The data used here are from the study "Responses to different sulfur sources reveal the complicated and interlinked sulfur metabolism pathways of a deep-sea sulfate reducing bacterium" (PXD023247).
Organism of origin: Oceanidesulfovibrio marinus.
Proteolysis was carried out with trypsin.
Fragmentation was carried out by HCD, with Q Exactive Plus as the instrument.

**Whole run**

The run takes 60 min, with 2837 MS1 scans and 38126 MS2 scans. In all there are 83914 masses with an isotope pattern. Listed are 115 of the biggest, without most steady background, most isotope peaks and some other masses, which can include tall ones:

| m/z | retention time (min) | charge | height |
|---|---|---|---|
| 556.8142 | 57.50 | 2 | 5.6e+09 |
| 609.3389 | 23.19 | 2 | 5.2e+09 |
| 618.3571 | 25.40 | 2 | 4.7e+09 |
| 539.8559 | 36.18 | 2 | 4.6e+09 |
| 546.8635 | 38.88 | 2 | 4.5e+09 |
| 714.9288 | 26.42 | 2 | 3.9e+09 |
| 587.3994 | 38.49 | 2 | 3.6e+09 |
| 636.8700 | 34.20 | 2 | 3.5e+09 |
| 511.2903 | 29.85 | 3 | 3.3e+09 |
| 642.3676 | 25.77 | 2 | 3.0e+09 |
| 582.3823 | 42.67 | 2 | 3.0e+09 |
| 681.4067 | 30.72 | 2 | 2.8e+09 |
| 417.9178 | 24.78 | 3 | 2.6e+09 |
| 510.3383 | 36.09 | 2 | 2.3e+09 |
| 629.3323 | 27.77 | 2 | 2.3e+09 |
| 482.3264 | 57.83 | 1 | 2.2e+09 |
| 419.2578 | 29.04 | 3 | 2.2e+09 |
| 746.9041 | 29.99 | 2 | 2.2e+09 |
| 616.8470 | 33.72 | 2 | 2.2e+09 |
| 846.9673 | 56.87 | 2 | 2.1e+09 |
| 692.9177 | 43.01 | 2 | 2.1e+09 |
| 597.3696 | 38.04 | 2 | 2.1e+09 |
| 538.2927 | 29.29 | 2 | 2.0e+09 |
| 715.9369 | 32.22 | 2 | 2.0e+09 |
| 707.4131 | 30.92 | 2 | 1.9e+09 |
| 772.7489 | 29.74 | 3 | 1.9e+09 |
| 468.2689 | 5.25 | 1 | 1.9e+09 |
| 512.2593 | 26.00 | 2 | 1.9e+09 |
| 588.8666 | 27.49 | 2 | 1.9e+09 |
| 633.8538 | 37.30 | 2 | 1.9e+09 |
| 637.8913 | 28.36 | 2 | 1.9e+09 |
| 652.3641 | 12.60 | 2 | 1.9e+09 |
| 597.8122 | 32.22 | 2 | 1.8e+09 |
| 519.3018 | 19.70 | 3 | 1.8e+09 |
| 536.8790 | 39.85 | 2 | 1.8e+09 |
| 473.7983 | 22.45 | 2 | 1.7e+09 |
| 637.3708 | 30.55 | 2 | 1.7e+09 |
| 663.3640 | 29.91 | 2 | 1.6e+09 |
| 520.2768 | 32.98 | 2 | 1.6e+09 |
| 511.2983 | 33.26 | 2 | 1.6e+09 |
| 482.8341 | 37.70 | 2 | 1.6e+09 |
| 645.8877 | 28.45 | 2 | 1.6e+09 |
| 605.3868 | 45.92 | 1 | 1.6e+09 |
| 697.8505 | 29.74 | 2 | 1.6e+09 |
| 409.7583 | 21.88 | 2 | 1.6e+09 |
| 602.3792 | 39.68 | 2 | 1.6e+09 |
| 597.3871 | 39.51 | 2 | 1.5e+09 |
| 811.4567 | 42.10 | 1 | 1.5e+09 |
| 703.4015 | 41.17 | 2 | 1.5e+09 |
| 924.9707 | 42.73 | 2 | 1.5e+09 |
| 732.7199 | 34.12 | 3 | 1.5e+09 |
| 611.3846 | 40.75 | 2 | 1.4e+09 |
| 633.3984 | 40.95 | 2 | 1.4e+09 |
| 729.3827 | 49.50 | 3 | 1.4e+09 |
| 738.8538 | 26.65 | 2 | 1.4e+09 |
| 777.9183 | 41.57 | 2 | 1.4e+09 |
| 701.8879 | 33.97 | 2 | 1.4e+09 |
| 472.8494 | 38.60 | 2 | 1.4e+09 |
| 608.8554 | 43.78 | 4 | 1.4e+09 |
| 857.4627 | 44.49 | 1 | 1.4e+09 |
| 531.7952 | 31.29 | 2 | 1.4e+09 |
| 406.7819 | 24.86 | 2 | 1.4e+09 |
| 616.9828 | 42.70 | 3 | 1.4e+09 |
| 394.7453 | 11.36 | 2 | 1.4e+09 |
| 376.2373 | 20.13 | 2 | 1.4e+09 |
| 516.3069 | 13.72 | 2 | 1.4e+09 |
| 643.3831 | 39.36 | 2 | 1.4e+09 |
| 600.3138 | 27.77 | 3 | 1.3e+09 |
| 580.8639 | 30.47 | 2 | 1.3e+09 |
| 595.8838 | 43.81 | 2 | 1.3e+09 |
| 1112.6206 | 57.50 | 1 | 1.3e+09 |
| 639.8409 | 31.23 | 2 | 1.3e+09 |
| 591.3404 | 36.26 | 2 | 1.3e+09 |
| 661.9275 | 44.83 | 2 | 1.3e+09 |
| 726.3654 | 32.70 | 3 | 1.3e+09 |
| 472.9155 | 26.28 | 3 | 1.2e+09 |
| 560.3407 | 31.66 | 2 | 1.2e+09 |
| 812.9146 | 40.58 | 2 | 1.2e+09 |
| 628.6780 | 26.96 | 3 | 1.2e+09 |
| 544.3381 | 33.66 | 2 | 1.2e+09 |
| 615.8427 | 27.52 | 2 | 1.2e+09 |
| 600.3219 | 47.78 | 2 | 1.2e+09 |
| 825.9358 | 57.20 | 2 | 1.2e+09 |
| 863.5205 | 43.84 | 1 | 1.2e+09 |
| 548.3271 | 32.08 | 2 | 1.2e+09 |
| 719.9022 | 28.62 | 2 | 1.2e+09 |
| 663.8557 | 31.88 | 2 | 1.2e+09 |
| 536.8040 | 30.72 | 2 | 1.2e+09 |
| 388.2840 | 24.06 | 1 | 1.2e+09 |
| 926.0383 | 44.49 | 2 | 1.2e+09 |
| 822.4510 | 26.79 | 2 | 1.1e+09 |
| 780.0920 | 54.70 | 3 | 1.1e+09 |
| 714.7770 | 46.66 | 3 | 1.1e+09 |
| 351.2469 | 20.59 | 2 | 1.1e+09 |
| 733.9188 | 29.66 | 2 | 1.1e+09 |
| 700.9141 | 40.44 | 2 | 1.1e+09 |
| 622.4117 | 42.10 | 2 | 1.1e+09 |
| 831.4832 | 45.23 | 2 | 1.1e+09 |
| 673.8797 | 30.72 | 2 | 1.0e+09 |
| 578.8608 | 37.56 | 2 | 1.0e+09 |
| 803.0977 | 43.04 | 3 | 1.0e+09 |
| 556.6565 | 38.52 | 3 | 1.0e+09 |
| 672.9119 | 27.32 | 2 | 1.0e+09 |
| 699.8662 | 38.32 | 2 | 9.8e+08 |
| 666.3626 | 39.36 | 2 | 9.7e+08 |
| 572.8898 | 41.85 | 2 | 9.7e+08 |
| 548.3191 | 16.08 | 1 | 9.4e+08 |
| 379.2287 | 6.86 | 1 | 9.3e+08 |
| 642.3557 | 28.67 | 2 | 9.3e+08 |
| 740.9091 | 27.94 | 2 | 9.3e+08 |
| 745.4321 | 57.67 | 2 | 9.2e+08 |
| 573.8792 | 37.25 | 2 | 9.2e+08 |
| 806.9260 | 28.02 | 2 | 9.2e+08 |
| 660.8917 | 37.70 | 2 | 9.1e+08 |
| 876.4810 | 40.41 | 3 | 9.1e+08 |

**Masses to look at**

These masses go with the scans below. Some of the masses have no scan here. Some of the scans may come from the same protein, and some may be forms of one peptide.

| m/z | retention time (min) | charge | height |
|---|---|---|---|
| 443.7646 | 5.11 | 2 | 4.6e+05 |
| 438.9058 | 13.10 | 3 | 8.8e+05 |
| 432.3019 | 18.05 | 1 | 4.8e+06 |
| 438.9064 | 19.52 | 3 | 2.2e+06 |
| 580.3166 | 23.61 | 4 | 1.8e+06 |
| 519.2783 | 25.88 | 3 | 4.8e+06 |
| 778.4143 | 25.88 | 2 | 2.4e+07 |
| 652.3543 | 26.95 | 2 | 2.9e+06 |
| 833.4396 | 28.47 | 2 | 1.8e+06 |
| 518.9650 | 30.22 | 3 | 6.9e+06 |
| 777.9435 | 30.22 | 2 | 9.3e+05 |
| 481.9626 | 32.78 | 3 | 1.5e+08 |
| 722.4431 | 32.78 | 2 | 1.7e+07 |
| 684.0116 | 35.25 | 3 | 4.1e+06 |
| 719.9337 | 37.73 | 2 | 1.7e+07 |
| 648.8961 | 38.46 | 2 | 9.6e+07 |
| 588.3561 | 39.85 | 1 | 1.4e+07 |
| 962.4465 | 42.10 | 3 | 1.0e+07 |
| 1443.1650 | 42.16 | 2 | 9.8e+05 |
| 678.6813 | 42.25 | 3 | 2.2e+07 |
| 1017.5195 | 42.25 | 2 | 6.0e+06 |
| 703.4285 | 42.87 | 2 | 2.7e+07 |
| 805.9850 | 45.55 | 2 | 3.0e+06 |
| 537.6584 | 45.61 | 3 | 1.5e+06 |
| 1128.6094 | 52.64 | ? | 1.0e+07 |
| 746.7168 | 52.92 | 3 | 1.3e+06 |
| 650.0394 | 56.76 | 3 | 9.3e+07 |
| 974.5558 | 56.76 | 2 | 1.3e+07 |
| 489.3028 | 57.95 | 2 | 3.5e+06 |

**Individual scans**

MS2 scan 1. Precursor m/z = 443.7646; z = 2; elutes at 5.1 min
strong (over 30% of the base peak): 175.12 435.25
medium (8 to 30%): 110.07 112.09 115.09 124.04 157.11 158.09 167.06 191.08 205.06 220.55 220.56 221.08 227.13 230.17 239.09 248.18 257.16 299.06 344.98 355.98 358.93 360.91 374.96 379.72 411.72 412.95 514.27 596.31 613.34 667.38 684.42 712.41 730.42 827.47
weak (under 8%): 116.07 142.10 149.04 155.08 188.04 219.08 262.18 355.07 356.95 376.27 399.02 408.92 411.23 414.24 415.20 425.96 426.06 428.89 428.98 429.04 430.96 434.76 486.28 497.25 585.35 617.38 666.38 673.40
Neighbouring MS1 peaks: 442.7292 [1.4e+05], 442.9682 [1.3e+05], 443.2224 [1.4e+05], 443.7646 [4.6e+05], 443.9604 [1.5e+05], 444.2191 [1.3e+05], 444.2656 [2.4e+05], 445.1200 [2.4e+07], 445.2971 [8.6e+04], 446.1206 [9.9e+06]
Ions assigned:
175.12 y1 +R
673.40 y6
730.42 y7 +G
415.20 b4
514.27 b5 +V
613.34 b6 +V
712.41 b7 +V
157.11 y1-H2O
158.09 y1-NH3
257.16 y2-NH3
497.25 b5-NH3
596.31 b6-NH3
486.28 a5
585.35 a6
684.42 a7
434.76 parent-H2O²⁺
435.25 parent-NH3²⁺
112.09 Imm-R-NH3
Proposed sequence: RGSNVVVR
Confidence in the match: firm
From: 4Fe-4S dicluster domain-containing protein (E8L03_10985, A0ABX6NFS2)

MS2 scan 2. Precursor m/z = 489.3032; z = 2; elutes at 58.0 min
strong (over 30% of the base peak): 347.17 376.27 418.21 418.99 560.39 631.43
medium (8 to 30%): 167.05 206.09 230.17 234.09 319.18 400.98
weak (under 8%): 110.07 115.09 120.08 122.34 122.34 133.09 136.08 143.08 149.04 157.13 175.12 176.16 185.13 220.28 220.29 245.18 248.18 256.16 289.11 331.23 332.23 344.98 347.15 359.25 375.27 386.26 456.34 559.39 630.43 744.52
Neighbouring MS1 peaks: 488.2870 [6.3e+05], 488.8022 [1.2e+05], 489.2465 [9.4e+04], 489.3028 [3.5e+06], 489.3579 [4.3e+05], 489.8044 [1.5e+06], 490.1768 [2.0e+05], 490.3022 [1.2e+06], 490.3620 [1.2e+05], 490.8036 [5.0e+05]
Ions assigned: -
Proposed sequence: no peptide assigned

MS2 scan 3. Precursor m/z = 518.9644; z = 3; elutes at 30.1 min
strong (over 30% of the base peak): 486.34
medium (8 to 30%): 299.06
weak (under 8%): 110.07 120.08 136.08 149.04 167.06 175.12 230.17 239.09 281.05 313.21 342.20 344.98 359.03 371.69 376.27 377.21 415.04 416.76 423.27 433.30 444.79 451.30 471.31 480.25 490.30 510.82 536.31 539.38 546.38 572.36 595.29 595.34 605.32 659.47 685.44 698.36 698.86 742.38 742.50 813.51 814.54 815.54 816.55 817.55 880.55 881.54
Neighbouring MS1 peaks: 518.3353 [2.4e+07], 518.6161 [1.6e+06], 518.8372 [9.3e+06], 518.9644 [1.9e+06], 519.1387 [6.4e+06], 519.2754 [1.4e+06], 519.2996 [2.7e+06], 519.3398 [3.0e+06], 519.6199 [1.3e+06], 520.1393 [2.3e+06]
Ions assigned:
175.12 y1 +R
490.30 y4 +LTT
605.32 y5 +D
742.38 y6 +H
371.69 y6²⁺
471.31 b2 +[TMT6plex]-LQ
572.36 b3 +T
685.44 b4 +L
110.07 Imm-H
230.17 tag ion
Proposed sequence: [TMT6plex]-LQTLQHDLTTR
Confidence in the match: good
From: tRNA-2-methylthio-N(6)-dimethylallyladenosine synthase (miaB, A0A6P1ZK06)

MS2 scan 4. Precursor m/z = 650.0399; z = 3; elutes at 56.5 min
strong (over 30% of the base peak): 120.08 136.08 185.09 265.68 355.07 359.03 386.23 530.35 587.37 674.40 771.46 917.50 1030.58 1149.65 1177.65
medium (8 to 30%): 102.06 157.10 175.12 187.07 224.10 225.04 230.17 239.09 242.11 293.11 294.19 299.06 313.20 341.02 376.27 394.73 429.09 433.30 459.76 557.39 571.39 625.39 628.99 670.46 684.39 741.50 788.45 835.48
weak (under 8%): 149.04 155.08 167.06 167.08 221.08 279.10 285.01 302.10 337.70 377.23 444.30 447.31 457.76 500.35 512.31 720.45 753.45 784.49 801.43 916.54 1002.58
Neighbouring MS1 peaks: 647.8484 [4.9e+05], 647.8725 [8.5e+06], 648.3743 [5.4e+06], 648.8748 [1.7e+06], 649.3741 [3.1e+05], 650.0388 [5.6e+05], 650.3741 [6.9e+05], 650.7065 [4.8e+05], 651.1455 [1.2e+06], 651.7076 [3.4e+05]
Ions assigned:
175.12 y1 +R
500.35 y4 +VLL
571.39 y5 +A
670.46 y6 +V
741.50 y7 +A
444.30 b2 +[TMT6plex]-TL
557.39 b3 +L
720.45 b4 +Y
835.48 b5 +D
102.06 Imm-E
136.08 Imm-Y
230.17 tag ion
Proposed sequence: [TMT6plex]-TLLYDADGEAVAVLLR
Confidence in the match: good
From: Proline--tRNA ligase (proS, A0A6P1ZGF5)

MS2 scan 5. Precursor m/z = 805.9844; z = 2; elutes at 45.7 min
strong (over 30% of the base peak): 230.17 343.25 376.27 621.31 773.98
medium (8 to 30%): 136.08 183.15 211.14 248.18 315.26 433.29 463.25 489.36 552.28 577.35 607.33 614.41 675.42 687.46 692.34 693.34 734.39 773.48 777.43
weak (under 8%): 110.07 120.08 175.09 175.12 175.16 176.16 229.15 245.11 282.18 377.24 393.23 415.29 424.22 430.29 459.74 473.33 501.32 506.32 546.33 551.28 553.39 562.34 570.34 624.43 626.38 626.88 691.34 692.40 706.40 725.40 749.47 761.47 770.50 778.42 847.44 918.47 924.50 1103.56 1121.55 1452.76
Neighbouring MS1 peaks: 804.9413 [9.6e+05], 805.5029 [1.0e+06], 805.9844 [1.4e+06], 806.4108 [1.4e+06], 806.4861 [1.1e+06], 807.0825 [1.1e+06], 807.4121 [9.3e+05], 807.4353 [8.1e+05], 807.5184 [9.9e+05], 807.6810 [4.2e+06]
Ions assigned:
376.27 y1 +K[TMT6plex]
489.36 y2 +L
687.46 y4 +PT
343.25 b1 +[TMT6plex]-L
430.29 b2 +S
501.32 b3 +A
614.41 b4 +L
924.50 b6 +YM[Oxidation]
770.50 y5-CH4SO
315.26 a1
473.33 a3
773.98 parent-CH4SO²⁺
136.08 Imm-Y
230.17 tag ion
Proposed sequence: [TMT6plex]-LSALYM[Oxidation]PTLK[TMT6plex]
Confidence in the match: firm
From: Proline--tRNA ligase (proS, A0A6P1ZGF5)

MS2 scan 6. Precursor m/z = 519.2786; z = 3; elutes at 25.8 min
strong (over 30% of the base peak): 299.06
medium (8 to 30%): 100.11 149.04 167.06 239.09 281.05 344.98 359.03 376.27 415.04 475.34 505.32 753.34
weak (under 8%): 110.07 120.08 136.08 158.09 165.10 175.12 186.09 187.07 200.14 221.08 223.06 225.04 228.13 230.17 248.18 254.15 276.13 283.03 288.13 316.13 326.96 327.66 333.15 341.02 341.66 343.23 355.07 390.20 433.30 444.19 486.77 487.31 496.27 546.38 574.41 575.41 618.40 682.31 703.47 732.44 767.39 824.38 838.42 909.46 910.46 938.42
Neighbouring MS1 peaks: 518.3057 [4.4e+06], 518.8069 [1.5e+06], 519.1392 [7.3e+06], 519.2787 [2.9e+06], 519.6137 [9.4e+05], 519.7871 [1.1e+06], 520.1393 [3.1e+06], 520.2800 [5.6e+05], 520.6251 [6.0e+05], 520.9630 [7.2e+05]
Ions assigned:
376.27 y1 +K[TMT6plex]
505.32 y2 +E
618.40 y3 +L
732.44 y4 +N
390.20 b1 +[TMT6plex]-C[Carbamidomethyl]
682.31 b3 +EY
753.34 b4 +A
824.38 b5 +A
938.42 b6 +N
487.31 y2-H2O
136.08 Imm-Y
230.17 tag ion
Proposed sequence: [TMT6plex]-C[Carbamidomethyl]EYAANLEK[TMT6plex]
Confidence in the match: firm
From: Proline--tRNA ligase (proS, A0A6P1ZGF5)

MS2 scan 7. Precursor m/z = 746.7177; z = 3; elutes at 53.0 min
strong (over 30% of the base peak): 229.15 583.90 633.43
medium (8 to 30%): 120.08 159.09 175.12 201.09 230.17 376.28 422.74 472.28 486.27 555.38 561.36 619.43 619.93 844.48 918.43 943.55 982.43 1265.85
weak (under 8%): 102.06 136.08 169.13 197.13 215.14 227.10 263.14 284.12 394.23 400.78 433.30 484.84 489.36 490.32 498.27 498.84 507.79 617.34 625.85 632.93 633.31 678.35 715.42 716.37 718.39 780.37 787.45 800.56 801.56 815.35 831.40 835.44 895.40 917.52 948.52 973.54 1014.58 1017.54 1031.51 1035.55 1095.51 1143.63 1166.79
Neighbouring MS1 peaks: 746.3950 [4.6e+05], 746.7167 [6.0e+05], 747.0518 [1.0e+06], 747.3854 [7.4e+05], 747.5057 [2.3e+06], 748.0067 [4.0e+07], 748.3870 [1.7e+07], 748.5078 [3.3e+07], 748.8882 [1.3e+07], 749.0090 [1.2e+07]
Ions assigned:
175.12 y1 +R
486.27 y4 +PVD
633.31 y5 +M[Oxidation]
780.37 y6 +F
895.40 y7 +D
982.43 y8 +S
1095.51 y9 +I
490.32 b2 +[TMT6plex]-FL
561.36 b3 +A
787.45 b5 +PE
844.48 b6 +G
943.55 b7 +V
1014.58 b8 +A
1143.63 b9 +E
716.37 y6-CH4SO
831.40 y7-CH4SO
918.43 y8-CH4SO
1031.51 y9-CH4SO
284.12 PEG internal
102.06 Imm-E
120.08 Imm-F
230.17 tag ion
Proposed sequence: [TMT6plex]-FLAPEGVAEISDFM[Oxidation]PVDR
Confidence in the match: firm
From: Glycoside hydrolase family 15 protein (DQK91_07505, A0A6P1ZJR6)

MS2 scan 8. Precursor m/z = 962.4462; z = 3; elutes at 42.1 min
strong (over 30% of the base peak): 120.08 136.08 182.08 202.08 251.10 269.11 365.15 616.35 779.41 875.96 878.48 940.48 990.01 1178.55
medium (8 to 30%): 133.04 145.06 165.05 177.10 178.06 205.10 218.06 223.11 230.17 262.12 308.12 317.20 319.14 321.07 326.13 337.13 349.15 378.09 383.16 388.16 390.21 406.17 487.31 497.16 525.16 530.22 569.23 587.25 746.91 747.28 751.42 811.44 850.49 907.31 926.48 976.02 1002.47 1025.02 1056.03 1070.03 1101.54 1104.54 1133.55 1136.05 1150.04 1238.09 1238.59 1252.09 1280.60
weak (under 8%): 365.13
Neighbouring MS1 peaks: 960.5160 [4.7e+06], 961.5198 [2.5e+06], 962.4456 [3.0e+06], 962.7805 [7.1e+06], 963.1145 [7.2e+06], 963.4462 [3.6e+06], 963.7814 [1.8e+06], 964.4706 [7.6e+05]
Ions assigned:
182.08 y1 +Y
269.11 y2 +S
326.13 y3 +G
383.16 y4 +G
530.22 y5 +F
587.25 y6 +G
747.28 y7 +C[Carbamidomethyl]
907.31 y8 +C[Carbamidomethyl]
317.20 b1 +[TMT6plex]-S
487.31 b3 +GL
616.35 b4 +E
779.41 b5 +Y
878.48 b6 +V
746.91 b9²⁺ +PC[Carbamidomethyl]K[TMT6plex]
811.44 b10²⁺ +E
875.96 b11²⁺ +E
940.48 b12²⁺ +E
990.01 b13²⁺ +V
1070.03 b14²⁺ +C[Carbamidomethyl]
1150.04 b15²⁺ +C[Carbamidomethyl]
1178.55 b16²⁺ +G
1252.09 b17²⁺ +F
1280.60 b18²⁺ +G
251.10 y2-H2O
308.12 y3-H2O
365.15 y4-H2O
569.23 y6-H2O
751.42 a5
850.49 a6
145.06 GS internal
177.10 GF-CO internal
202.08 GGS internal
205.10 GF internal
218.06 C[Carbamidomethyl]G internal
262.12 GFG internal
319.14 GFGG internal
321.07 C[Carbamidomethyl]C[Carbamidomethyl] internal
349.15 FGGS internal
365.13 C[Carbamidomethyl]GF internal
378.09 C[Carbamidomethyl]C[Carbamidomethyl]G internal
525.16 C[Carbamidomethyl]C[Carbamidomethyl]GF internal
1002.47 PC[Carbamidomethyl]K[TMT6plex]EEE internal
120.08 Imm-F
133.04 Imm-C(cam)
136.08 Imm-Y
230.17 tag ion
Proposed sequence: [TMT6plex]-SGLEYVPC[Carbamidomethyl]K[TMT6plex]EEEVC[Carbamidomethyl]C[Carbamidomethyl]GFGGSY
Confidence in the match: firm
From: 4Fe-4S dicluster domain-containing protein (E8L03_10985, A0ABX6NFS2)

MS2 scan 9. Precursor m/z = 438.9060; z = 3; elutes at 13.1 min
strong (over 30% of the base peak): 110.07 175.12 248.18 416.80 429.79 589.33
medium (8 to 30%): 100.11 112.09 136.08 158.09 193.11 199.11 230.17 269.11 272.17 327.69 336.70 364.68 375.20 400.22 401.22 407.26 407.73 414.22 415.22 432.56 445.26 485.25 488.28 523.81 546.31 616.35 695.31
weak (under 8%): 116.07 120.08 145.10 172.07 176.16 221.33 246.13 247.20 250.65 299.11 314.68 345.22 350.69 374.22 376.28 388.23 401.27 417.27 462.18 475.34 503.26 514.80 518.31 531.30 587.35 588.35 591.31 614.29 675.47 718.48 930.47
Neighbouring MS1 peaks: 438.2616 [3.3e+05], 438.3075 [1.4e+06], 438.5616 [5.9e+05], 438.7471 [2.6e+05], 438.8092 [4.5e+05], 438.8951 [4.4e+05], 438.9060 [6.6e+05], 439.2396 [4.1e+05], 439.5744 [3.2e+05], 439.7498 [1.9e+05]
Ions assigned:
175.12 y1 +R
375.20 y3 +AE
488.28 y4 +L
587.35 y5 +V
364.68 b4²⁺
414.22 b5²⁺ +V
158.09 y1-NH3
400.22 y7-H2O²⁺
930.47 y8-H2O
110.07 Imm-H
112.09 Imm-R-NH3
230.17 tag ion
Proposed sequence: [TMT6plex]-HMTEVLAER
Confidence in the match: good
From: 4Fe-4S dicluster domain-containing protein (E8L03_10985, A0ABX6NFS2)

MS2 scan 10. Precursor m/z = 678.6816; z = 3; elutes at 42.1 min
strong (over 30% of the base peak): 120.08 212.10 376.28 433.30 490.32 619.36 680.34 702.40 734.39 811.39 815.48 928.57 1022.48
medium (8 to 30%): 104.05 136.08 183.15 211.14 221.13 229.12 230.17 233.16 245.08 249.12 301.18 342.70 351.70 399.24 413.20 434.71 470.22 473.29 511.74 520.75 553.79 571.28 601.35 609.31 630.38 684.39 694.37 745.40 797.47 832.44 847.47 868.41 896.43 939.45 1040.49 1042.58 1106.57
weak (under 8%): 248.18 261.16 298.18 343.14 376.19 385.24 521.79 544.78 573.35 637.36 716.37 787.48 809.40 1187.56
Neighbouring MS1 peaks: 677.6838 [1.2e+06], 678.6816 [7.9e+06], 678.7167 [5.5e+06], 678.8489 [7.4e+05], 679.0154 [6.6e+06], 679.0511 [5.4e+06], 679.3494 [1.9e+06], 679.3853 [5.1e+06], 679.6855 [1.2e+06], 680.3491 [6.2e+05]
Ions assigned:
376.28 y1 +K[TMT6plex]
433.30 y2 +G
490.32 y3 +G
619.36 y4 +E
734.39 y5 +D
847.47 y6 +L
609.31 b3 +[TMT6plex]-YSE
680.34 b4 +A
811.39 b5 +M
868.41 b6 +G
939.45 b7 +A
1040.49 b8 +T
1187.56 b9 +F
473.29 y3-NH3
601.35 y4-H2O
301.18 y4-H2O²⁺
716.37 y5-H2O
1022.48 b8-H2O
221.13 TF-CO internal
229.12 LD internal
233.16 FL-CO internal
245.08 DE internal
249.12 TF internal
261.16 FL internal
376.19 FLD internal
104.05 Imm-M
120.08 Imm-F
136.08 Imm-Y
230.17 tag ion
Proposed sequence: [TMT6plex]-YSEAMGATFLDEGGK[TMT6plex]
Confidence in the match: firm
From: Proline--tRNA ligase (proS, A0A6P1ZGF5)
Likely interfering peptide: [TMT6plex]-GSVQTIIPLSDGGGM[Oxidation]K[TMT6plex], charge 3, m/z 678.72; its peaks: y4 637.36, y5 694.37, b5 702.40, b6 815.48, y7 896.43, b7 928.57, y9 1106.57

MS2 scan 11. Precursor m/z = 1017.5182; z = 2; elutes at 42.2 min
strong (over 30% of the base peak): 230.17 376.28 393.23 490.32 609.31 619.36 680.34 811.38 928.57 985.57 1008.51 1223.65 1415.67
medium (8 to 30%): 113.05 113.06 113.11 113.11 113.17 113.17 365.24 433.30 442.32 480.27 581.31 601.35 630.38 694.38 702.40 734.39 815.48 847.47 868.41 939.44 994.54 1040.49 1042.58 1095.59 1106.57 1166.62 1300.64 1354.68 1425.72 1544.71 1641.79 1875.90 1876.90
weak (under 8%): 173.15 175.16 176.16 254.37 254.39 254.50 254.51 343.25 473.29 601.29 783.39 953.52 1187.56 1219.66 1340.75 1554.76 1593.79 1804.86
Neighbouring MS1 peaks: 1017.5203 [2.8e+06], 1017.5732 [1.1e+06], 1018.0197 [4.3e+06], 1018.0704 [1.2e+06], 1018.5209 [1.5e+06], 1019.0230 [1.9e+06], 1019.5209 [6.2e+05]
Same neutral mass as scan 10, at another charge and at about the same time. The peaks in common include that scan's b8, b9, y1, y2, y3, y4, y5 and y6.
Ions assigned:
376.28 y1 +K[TMT6plex]
433.30 y2 +G
490.32 y3 +G
619.36 y4 +E
734.39 y5 +D
847.47 y6 +L
994.54 y7 +F
1095.59 y8 +T
1166.62 y9 +A
1223.65 y10 +G
1354.68 y11 +M
1425.72 y12 +A
1554.76 y13 +E
1641.79 y14 +S
393.23 b1 +[TMT6plex]-Y
480.27 b2 +S
609.31 b3 +E
680.34 b4 +A
811.38 b5 +M
868.41 b6 +G
939.44 b7 +A
1040.49 b8 +T
1187.56 b9 +F
1300.64 b10 +L
1415.67 b11 +D
1544.71 b12 +E
473.29 y3-NH3
601.35 y4-H2O
365.24 a1
581.31 a3
783.39 a5
1008.51 parent-H2O²⁺
230.17 tag ion
Proposed sequence: [TMT6plex]-YSEAMGATFLDEGGK[TMT6plex]
Confidence in the match: firm
From: Proline--tRNA ligase (proS, A0A6P1ZGF5)

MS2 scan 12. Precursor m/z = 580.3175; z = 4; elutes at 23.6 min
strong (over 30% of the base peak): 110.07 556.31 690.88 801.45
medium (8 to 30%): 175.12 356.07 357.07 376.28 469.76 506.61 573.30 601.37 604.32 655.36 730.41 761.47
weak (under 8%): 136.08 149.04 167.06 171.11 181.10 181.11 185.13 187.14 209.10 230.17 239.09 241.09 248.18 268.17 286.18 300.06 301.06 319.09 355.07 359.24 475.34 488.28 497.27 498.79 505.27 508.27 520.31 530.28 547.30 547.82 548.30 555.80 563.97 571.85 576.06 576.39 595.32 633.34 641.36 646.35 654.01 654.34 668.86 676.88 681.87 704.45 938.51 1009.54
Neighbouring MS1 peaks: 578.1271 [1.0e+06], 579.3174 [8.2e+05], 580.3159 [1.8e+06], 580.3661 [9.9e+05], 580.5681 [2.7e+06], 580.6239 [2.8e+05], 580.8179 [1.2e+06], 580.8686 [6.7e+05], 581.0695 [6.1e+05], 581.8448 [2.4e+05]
Ions assigned:
175.12 y1 +R
359.24 y3 +AL
488.28 y4 +E
601.37 y5 +I
730.41 y6 +E
801.45 y7 +A
938.51 y8 +H
469.76 y8²⁺
1009.54 y9 +A
505.27 y9²⁺
555.80 y10²⁺ +T
604.32 y11²⁺ +P
498.79 b7²⁺
556.31 b8²⁺ +D
655.36 b10²⁺ +PT
690.88 b11²⁺ +A
506.61 b12³⁺ +H
530.28 b13³⁺ +A
573.30 b14³⁺ +E
654.01 b16³⁺ +IE
595.32 y11-H2O²⁺
547.30 b8-H2O²⁺
646.35 b10-H2O²⁺
681.87 b11-H2O²⁺
576.06 parent-NH3⁴⁺
181.11 AH-CO internal
185.13 AL internal
209.10 AH internal
497.27 PISAQ internal
110.07 Imm-H
230.17 tag ion
654.34 b16³⁺ isotope
Proposed sequence: [TMT6plex]-NRPISAQDPTAHAEIEALR
Confidence in the match: firm
From: tRNA-specific adenosine deaminase (tadA, A0A6P1ZEM1)

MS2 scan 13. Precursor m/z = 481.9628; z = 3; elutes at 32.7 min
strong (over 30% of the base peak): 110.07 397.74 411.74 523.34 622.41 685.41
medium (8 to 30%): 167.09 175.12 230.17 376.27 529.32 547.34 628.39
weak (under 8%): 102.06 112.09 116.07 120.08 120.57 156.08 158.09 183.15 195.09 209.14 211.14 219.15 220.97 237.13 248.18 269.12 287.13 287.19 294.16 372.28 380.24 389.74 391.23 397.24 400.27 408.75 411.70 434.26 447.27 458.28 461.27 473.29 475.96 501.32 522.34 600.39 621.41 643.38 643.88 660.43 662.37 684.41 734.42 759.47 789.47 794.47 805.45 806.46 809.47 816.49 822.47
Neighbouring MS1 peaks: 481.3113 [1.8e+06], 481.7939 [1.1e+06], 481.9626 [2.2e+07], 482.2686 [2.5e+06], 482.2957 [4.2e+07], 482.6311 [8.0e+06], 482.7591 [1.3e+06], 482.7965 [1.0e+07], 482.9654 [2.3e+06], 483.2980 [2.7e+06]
Ions assigned:
376.27 y1 +K[TMT6plex]
523.34 y2 +F
622.41 y3 +V
759.47 y4 +H
380.24 y4²⁺
816.49 y5 +G
408.75 y5²⁺
458.28 y6²⁺ +V
287.19 b1 +[TMT6plex]-G
400.27 b2 +I
529.32 b3 +E
628.39 b4 +V
685.41 b5 +G
822.47 b6 +H
411.74 b6²⁺
461.27 b7²⁺ +V
372.28 a2
501.32 a3
600.39 a4
794.47 a6
475.96 parent-H2O³⁺
167.09 GH-CO internal
195.09 GH internal
209.14 HV-CO internal
237.13 HV internal
294.16 VGH internal
102.06 Imm-E
110.07 Imm-H
120.08 Imm-F
230.17 tag ion
Proposed sequence: [TMT6plex]-GIEVGHVFK[TMT6plex]
Confidence in the match: firm
From: Proline--tRNA ligase (proS, A0A6P1ZGF5)

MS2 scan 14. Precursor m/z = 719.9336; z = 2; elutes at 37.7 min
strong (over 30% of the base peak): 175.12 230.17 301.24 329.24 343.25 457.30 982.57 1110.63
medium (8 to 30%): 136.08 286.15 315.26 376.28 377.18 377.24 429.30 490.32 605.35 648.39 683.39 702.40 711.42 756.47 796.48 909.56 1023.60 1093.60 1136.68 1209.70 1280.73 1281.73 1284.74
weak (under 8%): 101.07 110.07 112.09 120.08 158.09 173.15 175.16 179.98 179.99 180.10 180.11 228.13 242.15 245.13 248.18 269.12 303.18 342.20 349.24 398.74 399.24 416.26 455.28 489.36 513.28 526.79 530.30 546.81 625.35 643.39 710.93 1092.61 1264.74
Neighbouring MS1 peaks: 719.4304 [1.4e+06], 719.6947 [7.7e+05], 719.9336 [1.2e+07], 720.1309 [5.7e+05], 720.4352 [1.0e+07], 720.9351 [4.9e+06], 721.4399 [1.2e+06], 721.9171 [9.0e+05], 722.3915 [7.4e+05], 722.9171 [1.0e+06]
Ions assigned:
175.12 y1 +R
303.18 y2 +Q
416.26 y3 +L
530.30 y4 +N
643.39 y5 +L
756.47 y6 +I
982.57 y8 +PE
1110.63 y9 +Q
329.24 b1 +[TMT6plex]-V
457.30 b2 +Q
683.39 b4 +PE
796.48 b5 +I
909.56 b6 +L
1023.60 b7 +N
1136.68 b8 +L
1264.74 b9 +Q
158.09 y1-NH3
286.15 y2-NH3
399.24 y3-NH3
513.28 y4-NH3
1092.61 y9-H2O
1093.60 y9-NH3
546.81 y9-H2O²⁺
301.24 a1
429.30 a2
710.93 parent-H2O²⁺
711.42 parent-NH3²⁺
228.13 LN internal
242.15 LQ internal
101.07 Imm-Q
112.09 Imm-R-NH3
230.17 tag ion
Proposed sequence: [TMT6plex]-VQPEILNLQR
Confidence in the match: firm
From: Cobalt transporter CbiM (cbiM, A0ABX6NDH6)

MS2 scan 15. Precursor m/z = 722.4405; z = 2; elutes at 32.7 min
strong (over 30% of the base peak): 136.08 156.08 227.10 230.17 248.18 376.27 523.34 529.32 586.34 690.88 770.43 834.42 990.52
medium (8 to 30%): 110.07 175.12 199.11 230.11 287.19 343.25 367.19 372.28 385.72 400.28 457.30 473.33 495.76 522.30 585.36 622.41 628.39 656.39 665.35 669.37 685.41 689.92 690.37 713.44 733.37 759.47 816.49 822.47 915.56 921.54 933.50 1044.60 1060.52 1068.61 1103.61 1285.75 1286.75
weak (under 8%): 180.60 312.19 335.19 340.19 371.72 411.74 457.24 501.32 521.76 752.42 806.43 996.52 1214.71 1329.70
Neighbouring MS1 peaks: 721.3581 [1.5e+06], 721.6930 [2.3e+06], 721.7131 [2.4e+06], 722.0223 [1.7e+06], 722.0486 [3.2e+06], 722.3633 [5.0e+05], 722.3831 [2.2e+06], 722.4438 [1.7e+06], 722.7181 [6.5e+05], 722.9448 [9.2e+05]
Same neutral mass as scan 13, in a different charge state and at about the same time. Shared peaks include that scan's b5, b6, b6²⁺, y1, y2, y3, y4 and y5.
Ions assigned:
376.27 y1 +K[TMT6plex]
523.34 y2 +F
622.41 y3 +V
759.47 y4 +H
816.49 y5 +G
915.56 y6 +V
1044.60 y7 +E
287.19 b1 +[TMT6plex]-G
400.28 b2 +I
529.32 b3 +E
628.39 b4 +V
685.41 b5 +G
822.47 b6 +H
411.74 b6²⁺
921.54 b7 +V
1068.61 b8 +F
372.28 a2
501.32 a3
713.44 parent-H2O²⁺
110.07 Imm-H
230.17 tag ion
Proposed sequence: [TMT6plex]-GIEVGHVFK[TMT6plex]
Confidence in the match: firm
From: Proline--tRNA ligase (proS, A0A6P1ZGF5)

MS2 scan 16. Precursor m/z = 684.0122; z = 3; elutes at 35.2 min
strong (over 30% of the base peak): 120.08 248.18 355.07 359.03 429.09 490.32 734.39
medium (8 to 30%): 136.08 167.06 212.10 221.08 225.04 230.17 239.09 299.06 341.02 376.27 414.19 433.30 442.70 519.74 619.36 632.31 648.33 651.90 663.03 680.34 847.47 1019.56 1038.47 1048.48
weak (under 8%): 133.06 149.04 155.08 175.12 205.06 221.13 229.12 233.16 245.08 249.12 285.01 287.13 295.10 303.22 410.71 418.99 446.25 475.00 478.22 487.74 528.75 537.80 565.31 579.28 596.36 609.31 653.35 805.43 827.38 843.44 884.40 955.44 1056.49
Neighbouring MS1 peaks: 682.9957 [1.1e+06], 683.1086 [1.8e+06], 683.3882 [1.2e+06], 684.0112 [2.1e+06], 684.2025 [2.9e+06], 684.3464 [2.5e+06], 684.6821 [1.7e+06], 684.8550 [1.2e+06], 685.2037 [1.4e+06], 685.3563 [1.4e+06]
Relative to scan 10, this peptide measures about 15.99 Da heavier. Recurring here: that scan's b3, b4, y1, y2, y3, y4, y5 and y6. Shifted by that mass: that scan's b5 to 827.38, b6 to 884.40, b7 to 955.44, b8 to 1056.49.
Ions assigned:
376.27 y1 +K[TMT6plex]
433.30 y2 +G
490.32 y3 +G
619.36 y4 +E
734.39 y5 +D
847.47 y6 +L
609.31 b3 +[TMT6plex]-YSE
680.34 b4 +A
827.38 b5 +M[Oxidation]
884.40 b6 +G
955.44 b7 +A
1056.49 b8 +T
1038.47 b8-H2O
120.08 Imm-F
136.08 Imm-Y
230.17 tag ion
Proposed sequence: [TMT6plex]-YSEAM[Oxidation]GATFLDEGGK[TMT6plex]
Confidence in the match: firm
From: Proline--tRNA ligase (proS, A0A6P1ZGF5)

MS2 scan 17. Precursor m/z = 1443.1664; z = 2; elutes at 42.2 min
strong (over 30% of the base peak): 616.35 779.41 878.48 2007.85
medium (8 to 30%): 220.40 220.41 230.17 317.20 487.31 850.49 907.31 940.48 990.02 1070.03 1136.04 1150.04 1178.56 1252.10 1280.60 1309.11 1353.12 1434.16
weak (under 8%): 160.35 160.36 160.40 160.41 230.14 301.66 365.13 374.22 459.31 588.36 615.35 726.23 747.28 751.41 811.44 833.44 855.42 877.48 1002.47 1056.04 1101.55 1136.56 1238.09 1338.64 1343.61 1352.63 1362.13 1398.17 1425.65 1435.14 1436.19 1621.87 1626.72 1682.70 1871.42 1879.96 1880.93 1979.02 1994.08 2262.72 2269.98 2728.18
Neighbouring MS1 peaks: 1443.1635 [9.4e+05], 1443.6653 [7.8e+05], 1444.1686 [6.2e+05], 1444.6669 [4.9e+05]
The same neutral mass as scan 8, at another charge and at about the same time. Recurring here: that scan's b13²⁺, b14²⁺, b15²⁺, b16²⁺, b17²⁺, b18²⁺, y7 and y8.
Ions assigned:
747.28 y7
907.31 y8 +C[Carbamidomethyl]
2007.85 y15
2269.98 y17 +YV
317.20 b1 +[TMT6plex]-S
374.22 b2 +G
487.31 b3 +L
616.35 b4 +E
779.41 b5 +Y
878.48 b6 +V
1621.87 b10
811.44 b10²⁺
1879.96 b12 +EE
940.48 b12²⁺
1979.02 b13 +V
990.02 b13²⁺
1070.03 b14²⁺ +C[Carbamidomethyl]
1150.04 b15²⁺ +C[Carbamidomethyl]
1178.56 b16²⁺ +G
1252.10 b17²⁺ +F
1280.60 b18²⁺ +G
1309.11 b19²⁺ +G
1352.63 b20²⁺ +S
1343.61 b20-H2O²⁺
459.31 a3
588.36 a4
850.49 a6
1434.16 parent-H2O²⁺
365.13 C[Carbamidomethyl]GF internal
615.35 PC[Carbamidomethyl]K[TMT6plex] internal
230.17 tag ion
1353.12 b20²⁺ isotope
Proposed sequence: [TMT6plex]-SGLEYVPC[Carbamidomethyl]K[TMT6plex]EEEVC[Carbamidomethyl]C[Carbamidomethyl]GFGGSY
Confidence in the match: firm
From: 4Fe-4S dicluster domain-containing protein (E8L03_10985, A0ABX6NFS2)

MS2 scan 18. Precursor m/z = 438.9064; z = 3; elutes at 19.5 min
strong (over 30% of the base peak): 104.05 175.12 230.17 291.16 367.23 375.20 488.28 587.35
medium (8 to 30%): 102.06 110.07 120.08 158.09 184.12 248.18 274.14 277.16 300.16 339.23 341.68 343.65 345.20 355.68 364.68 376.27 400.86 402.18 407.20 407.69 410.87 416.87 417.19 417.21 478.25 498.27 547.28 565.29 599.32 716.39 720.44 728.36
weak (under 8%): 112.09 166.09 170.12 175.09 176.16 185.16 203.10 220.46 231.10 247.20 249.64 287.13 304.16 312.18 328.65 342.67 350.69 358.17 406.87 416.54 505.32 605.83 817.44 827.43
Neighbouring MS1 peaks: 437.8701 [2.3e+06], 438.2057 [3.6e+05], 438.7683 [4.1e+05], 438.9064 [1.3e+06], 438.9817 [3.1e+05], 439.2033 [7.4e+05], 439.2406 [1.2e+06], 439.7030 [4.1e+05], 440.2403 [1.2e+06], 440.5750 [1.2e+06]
The same precursor as scan 9, but 6 min later. The peaks in common include that scan's b4²⁺, y1, y3, y4 and y5.
Ions assigned:
175.12 y1 +R
304.16 y2 +E
375.20 y3 +A
488.28 y4 +L
587.35 y5 +V
716.39 y6 +E
817.44 y7 +T
367.23 b1 +[TMT6plex]-H
184.12 b1²⁺
498.27 b2 +M
249.64 b2²⁺
599.32 b3 +T
300.16 b3²⁺
728.36 b4 +E
364.68 b4²⁺
827.43 b5 +V
158.09 y1-NH3
287.13 y2-NH3
358.17 y3-NH3
291.16 b3-H2O²⁺
355.68 b4-H2O²⁺
339.23 a1
203.10 TE-CO internal
231.10 TE internal
102.06 Imm-E
104.05 Imm-M
110.07 Imm-H
112.09 Imm-R-NH3
230.17 tag ion
Proposed sequence: [TMT6plex]-HMTEVLAER
Confidence in the match: firm
From: 4Fe-4S dicluster domain-containing protein (E8L03_10985, A0ABX6NFS2)

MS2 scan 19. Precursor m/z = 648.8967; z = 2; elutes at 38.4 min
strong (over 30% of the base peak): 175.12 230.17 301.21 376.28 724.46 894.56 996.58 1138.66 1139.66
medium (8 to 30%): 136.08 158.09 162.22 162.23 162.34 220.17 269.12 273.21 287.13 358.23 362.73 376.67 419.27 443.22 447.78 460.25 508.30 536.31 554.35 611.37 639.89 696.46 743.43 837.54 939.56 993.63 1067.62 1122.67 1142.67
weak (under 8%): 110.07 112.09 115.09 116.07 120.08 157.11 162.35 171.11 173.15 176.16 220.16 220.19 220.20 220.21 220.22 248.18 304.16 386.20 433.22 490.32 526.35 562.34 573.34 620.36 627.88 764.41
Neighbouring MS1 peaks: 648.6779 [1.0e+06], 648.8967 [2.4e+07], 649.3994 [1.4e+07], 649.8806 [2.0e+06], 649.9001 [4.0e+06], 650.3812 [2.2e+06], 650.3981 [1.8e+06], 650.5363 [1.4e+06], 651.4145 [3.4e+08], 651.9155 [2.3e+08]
Ions assigned:
175.12 y1 +R
304.16 y2 +E
460.25 y4 +GV
573.34 y5 +L
939.56 y9
996.58 y10 +G
301.21 b1 +[TMT6plex]-A
358.23 b2 +G
554.35 b4 +PV
611.37 b5 +G
724.46 b6 +L
837.54 b7 +L
894.56 b8 +G
993.63 b9 +V
1122.67 b10 +E
157.11 y1-H2O
158.09 y1-NH3
287.13 y2-NH3
386.20 y3-NH3
443.22 y4-NH3
273.21 a1
526.35 a4
696.46 a6
639.89 parent-H2O²⁺
171.11 GL internal
112.09 Imm-R-NH3
230.17 tag ion
Proposed sequence: [TMT6plex]-AGPVGLLGVER
Confidence in the match: firm
From: Proline--tRNA ligase (proS, A0A6P1ZGF5)

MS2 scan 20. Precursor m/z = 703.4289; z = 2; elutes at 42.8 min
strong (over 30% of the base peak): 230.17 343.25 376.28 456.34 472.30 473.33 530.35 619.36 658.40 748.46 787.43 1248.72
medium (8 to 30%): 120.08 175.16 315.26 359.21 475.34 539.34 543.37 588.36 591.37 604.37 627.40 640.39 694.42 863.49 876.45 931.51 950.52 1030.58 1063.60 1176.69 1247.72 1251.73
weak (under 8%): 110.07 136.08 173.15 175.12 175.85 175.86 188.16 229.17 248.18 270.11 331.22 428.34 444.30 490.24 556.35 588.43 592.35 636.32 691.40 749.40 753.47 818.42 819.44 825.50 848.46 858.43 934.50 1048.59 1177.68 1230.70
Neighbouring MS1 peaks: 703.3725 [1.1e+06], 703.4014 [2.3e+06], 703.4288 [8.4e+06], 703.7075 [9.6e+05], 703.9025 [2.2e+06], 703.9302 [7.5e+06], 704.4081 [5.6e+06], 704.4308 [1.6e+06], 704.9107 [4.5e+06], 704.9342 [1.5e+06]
Ions assigned:
376.28 y1 +K[TMT6plex]
475.34 y2 +V
588.43 y3 +L
748.46 y4 +C[Carbamidomethyl]
863.49 y5 +D
950.52 y6 +S
1063.60 y7 +L
343.25 b1 +[TMT6plex]-L
456.34 b2 +L
543.37 b3 +S
658.40 b4 +D
818.42 b5 +C[Carbamidomethyl]
931.51 b6 +L
1030.58 b7 +V
640.39 b4-H2O
315.26 a1
428.34 a2
694.42 parent-H2O²⁺
230.17 tag ion
Proposed sequence: [TMT6plex]-LLSDC[Carbamidomethyl]LVK[TMT6plex]
Confidence in the match: firm
From: Glycoside hydrolase family 15 protein (DQK91_07505, A0A6P1ZJR6)
Likely interfering peptide: [TMT6plex]-LLGNPTGGDSFQSMPK[TMT6plex], charge 3, m/z 703.05; its peaks: y2 473.33, y3 604.37, b4 627.40, y4 691.40, b6 825.50

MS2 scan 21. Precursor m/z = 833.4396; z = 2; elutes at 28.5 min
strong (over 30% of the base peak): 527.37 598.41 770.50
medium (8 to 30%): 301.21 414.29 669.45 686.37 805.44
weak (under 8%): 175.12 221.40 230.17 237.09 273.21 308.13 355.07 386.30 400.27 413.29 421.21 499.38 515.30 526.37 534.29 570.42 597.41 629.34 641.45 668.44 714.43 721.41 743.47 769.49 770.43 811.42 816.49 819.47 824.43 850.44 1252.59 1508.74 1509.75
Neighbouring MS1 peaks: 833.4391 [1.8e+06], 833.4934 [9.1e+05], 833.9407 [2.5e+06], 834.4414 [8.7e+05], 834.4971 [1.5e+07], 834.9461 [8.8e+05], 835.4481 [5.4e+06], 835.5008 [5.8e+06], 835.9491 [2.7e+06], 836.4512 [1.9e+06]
Ions assigned:
175.12 y1 +R
850.44 y7
1252.59 y11
301.21 b1 +[TMT6plex]-A
414.29 b2 +L
273.21 a1
386.30 a2
824.43 parent-H2O²⁺
230.17 tag ion
Proposed sequence: [TMT6plex]-ALTGEDTIVTC[Carbamidomethyl]TR
Confidence in the match: tentative
From: Proline--tRNA ligase (proS, A0A6P1ZGF5), if the peptide is right

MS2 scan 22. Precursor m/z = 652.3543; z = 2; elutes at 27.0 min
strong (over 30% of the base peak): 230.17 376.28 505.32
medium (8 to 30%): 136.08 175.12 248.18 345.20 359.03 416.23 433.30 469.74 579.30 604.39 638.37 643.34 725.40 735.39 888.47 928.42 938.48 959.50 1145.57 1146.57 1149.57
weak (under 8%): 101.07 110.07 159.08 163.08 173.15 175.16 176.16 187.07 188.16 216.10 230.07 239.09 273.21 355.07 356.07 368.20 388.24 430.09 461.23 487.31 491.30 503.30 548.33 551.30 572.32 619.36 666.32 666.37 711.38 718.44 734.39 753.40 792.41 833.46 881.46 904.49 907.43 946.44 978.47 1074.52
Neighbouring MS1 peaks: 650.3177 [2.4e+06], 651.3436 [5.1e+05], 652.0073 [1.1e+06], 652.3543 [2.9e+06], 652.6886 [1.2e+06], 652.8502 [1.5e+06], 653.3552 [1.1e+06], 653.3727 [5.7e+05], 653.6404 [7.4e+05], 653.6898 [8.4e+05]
Ions assigned:
376.28 y1 +K[TMT6plex]
491.30 y2 +D
638.37 y3 +F
725.40 y4 +S
888.47 y5 +Y
959.50 y6 +A
345.20 b1 +[TMT6plex]-D
416.23 b2 +A
579.30 b3 +Y
666.32 b4 +S
928.42 b6 +FD
388.24 a2
551.30 a3
643.34 parent-H2O²⁺
136.08 Imm-Y
230.17 tag ion
Proposed sequence: [TMT6plex]-DAYSFDK[TMT6plex]
Confidence in the match: firm
From: Proline--tRNA ligase (proS, A0A6P1ZGF5)

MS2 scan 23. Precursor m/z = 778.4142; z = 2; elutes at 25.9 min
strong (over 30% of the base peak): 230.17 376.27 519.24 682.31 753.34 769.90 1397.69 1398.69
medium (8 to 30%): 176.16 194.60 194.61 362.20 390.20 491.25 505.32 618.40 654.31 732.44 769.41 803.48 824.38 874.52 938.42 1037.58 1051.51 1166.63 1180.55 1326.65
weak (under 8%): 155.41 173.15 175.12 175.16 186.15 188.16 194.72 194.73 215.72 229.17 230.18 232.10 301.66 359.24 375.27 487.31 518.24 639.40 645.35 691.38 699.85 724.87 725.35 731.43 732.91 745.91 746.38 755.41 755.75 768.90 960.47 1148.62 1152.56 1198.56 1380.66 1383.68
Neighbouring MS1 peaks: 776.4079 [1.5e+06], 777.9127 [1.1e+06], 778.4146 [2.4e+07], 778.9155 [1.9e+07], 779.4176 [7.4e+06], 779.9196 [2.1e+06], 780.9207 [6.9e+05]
Same neutral mass as scan 6, at another charge and at about the same time. Recurring here: scan 6's b3, b4, b5, b6, y1, y2, y3 and y4.
Ions assigned:
376.27 y1 +K[TMT6plex]
505.32 y2 +E
618.40 y3 +L
732.44 y4 +N
803.48 y5 +A
874.52 y6 +A
1037.58 y7 +Y
1166.63 y8 +E
390.20 b1 +[TMT6plex]-C[Carbamidomethyl]
519.24 b2 +E
682.31 b3 +Y
753.34 b4 +A
824.38 b5 +A
938.42 b6 +N
1051.51 b7 +L
1180.55 b8 +E
487.31 y2-H2O
362.20 a1
491.25 a2
654.31 a3
725.35 a4
1152.56 a8
769.41 parent-H2O²⁺
769.90 parent-NH3²⁺
230.17 tag ion
Proposed sequence: [TMT6plex]-C[Carbamidomethyl]EYAANLEK[TMT6plex]
Confidence in the match: firm
From: Proline--tRNA ligase (proS, A0A6P1ZGF5)

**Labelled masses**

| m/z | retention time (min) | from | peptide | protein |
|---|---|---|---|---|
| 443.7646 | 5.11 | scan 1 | RGSNVVVR | 4Fe-4S dicluster domain-containing protein (A0ABX6NFS2) |
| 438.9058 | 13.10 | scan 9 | [TMT6plex]-HMTEVLAER | 4Fe-4S dicluster domain-containing protein (A0ABX6NFS2) |
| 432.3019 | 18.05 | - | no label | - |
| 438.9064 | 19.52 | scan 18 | [TMT6plex]-HMTEVLAER | 4Fe-4S dicluster domain-containing protein (A0ABX6NFS2) |
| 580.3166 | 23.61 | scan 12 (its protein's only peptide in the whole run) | [TMT6plex]-NRPISAQDPTAHAEIEALR | tadA (rests on one peptide) |
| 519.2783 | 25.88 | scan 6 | [TMT6plex]-C[Carbamidomethyl]EYAANLEK[TMT6plex] | proS |
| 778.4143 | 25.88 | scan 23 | [TMT6plex]-C[Carbamidomethyl]EYAANLEK[TMT6plex] | proS |
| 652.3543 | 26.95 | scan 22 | [TMT6plex]-DAYSFDK[TMT6plex] | proS |
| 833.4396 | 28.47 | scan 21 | [TMT6plex]-ALTGEDTIVTC[Carbamidomethyl]TR (uncertain) | proS, if the peptide is right |
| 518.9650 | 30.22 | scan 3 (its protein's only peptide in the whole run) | [TMT6plex]-LQTLQHDLTTR | miaB (rests on one peptide) |
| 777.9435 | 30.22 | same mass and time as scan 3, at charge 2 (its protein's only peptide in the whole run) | [TMT6plex]-LQTLQHDLTTR | miaB (rests on one peptide) |
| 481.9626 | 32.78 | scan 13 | [TMT6plex]-GIEVGHVFK[TMT6plex] | proS |
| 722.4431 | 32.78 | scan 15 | [TMT6plex]-GIEVGHVFK[TMT6plex] | proS |
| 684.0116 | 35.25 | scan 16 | [TMT6plex]-YSEAM[Oxidation]GATFLDEGGK[TMT6plex] | proS |
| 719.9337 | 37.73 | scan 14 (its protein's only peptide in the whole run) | [TMT6plex]-VQPEILNLQR | cbiM (rests on one peptide) |
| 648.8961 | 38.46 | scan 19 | [TMT6plex]-AGPVGLLGVER | proS |
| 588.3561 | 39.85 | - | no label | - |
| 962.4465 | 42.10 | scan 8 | [TMT6plex]-SGLEYVPC[Carbamidomethyl]K[TMT6plex]EEEVC[Carbamidomethyl]C[Carbamidomethyl]GFGGSY | 4Fe-4S dicluster domain-containing protein (A0ABX6NFS2) |
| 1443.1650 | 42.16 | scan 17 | [TMT6plex]-SGLEYVPC[Carbamidomethyl]K[TMT6plex]EEEVC[Carbamidomethyl]C[Carbamidomethyl]GFGGSY | 4Fe-4S dicluster domain-containing protein (A0ABX6NFS2) |
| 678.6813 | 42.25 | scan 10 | [TMT6plex]-YSEAMGATFLDEGGK[TMT6plex] | proS |
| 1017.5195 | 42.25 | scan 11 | [TMT6plex]-YSEAMGATFLDEGGK[TMT6plex] | proS |
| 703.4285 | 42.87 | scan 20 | [TMT6plex]-LLSDC[Carbamidomethyl]LVK[TMT6plex] | Glycoside hydrolase family 15 protein (A0A6P1ZJR6) |
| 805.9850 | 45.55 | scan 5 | [TMT6plex]-LSALYM[Oxidation]PTLK[TMT6plex] | proS |
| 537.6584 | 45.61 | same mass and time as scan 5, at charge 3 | [TMT6plex]-LSALYM[Oxidation]PTLK[TMT6plex] | proS |
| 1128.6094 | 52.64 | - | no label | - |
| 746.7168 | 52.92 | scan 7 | [TMT6plex]-FLAPEGVAEISDFM[Oxidation]PVDR | Glycoside hydrolase family 15 protein (A0A6P1ZJR6) |
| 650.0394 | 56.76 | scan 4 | [TMT6plex]-TLLYDADGEAVAVLLR | proS |
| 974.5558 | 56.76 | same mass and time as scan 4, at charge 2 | [TMT6plex]-TLLYDADGEAVAVLLR | proS |
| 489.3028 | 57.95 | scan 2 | no label | - |

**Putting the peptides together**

- Scans 1, 8, 9, 17 and 18: 3 peptides of 4Fe-4S dicluster domain-containing protein (E8L03_10985, A0ABX6NFS2). These scans cover residues 638-658 and 703-719 of its 722 residues.
- Scans 4, 5, 6, 10, 11, 13, 15, 16, 19, 22 and 23: 7 peptides of Proline--tRNA ligase (proS, A0A6P1ZGF5). These scans cover residues 3-12, 159-165, 227-235, 281-296, 334-344, 406-414 and 419-433 of its 576 residues. Scan 21 may belong here too.
- Scans 7 and 20: 2 peptides of Glycoside hydrolase family 15 protein (DQK91_07505, A0A6P1ZJR6). These scans cover residues 84-101 and 505-512 of its 621 residues.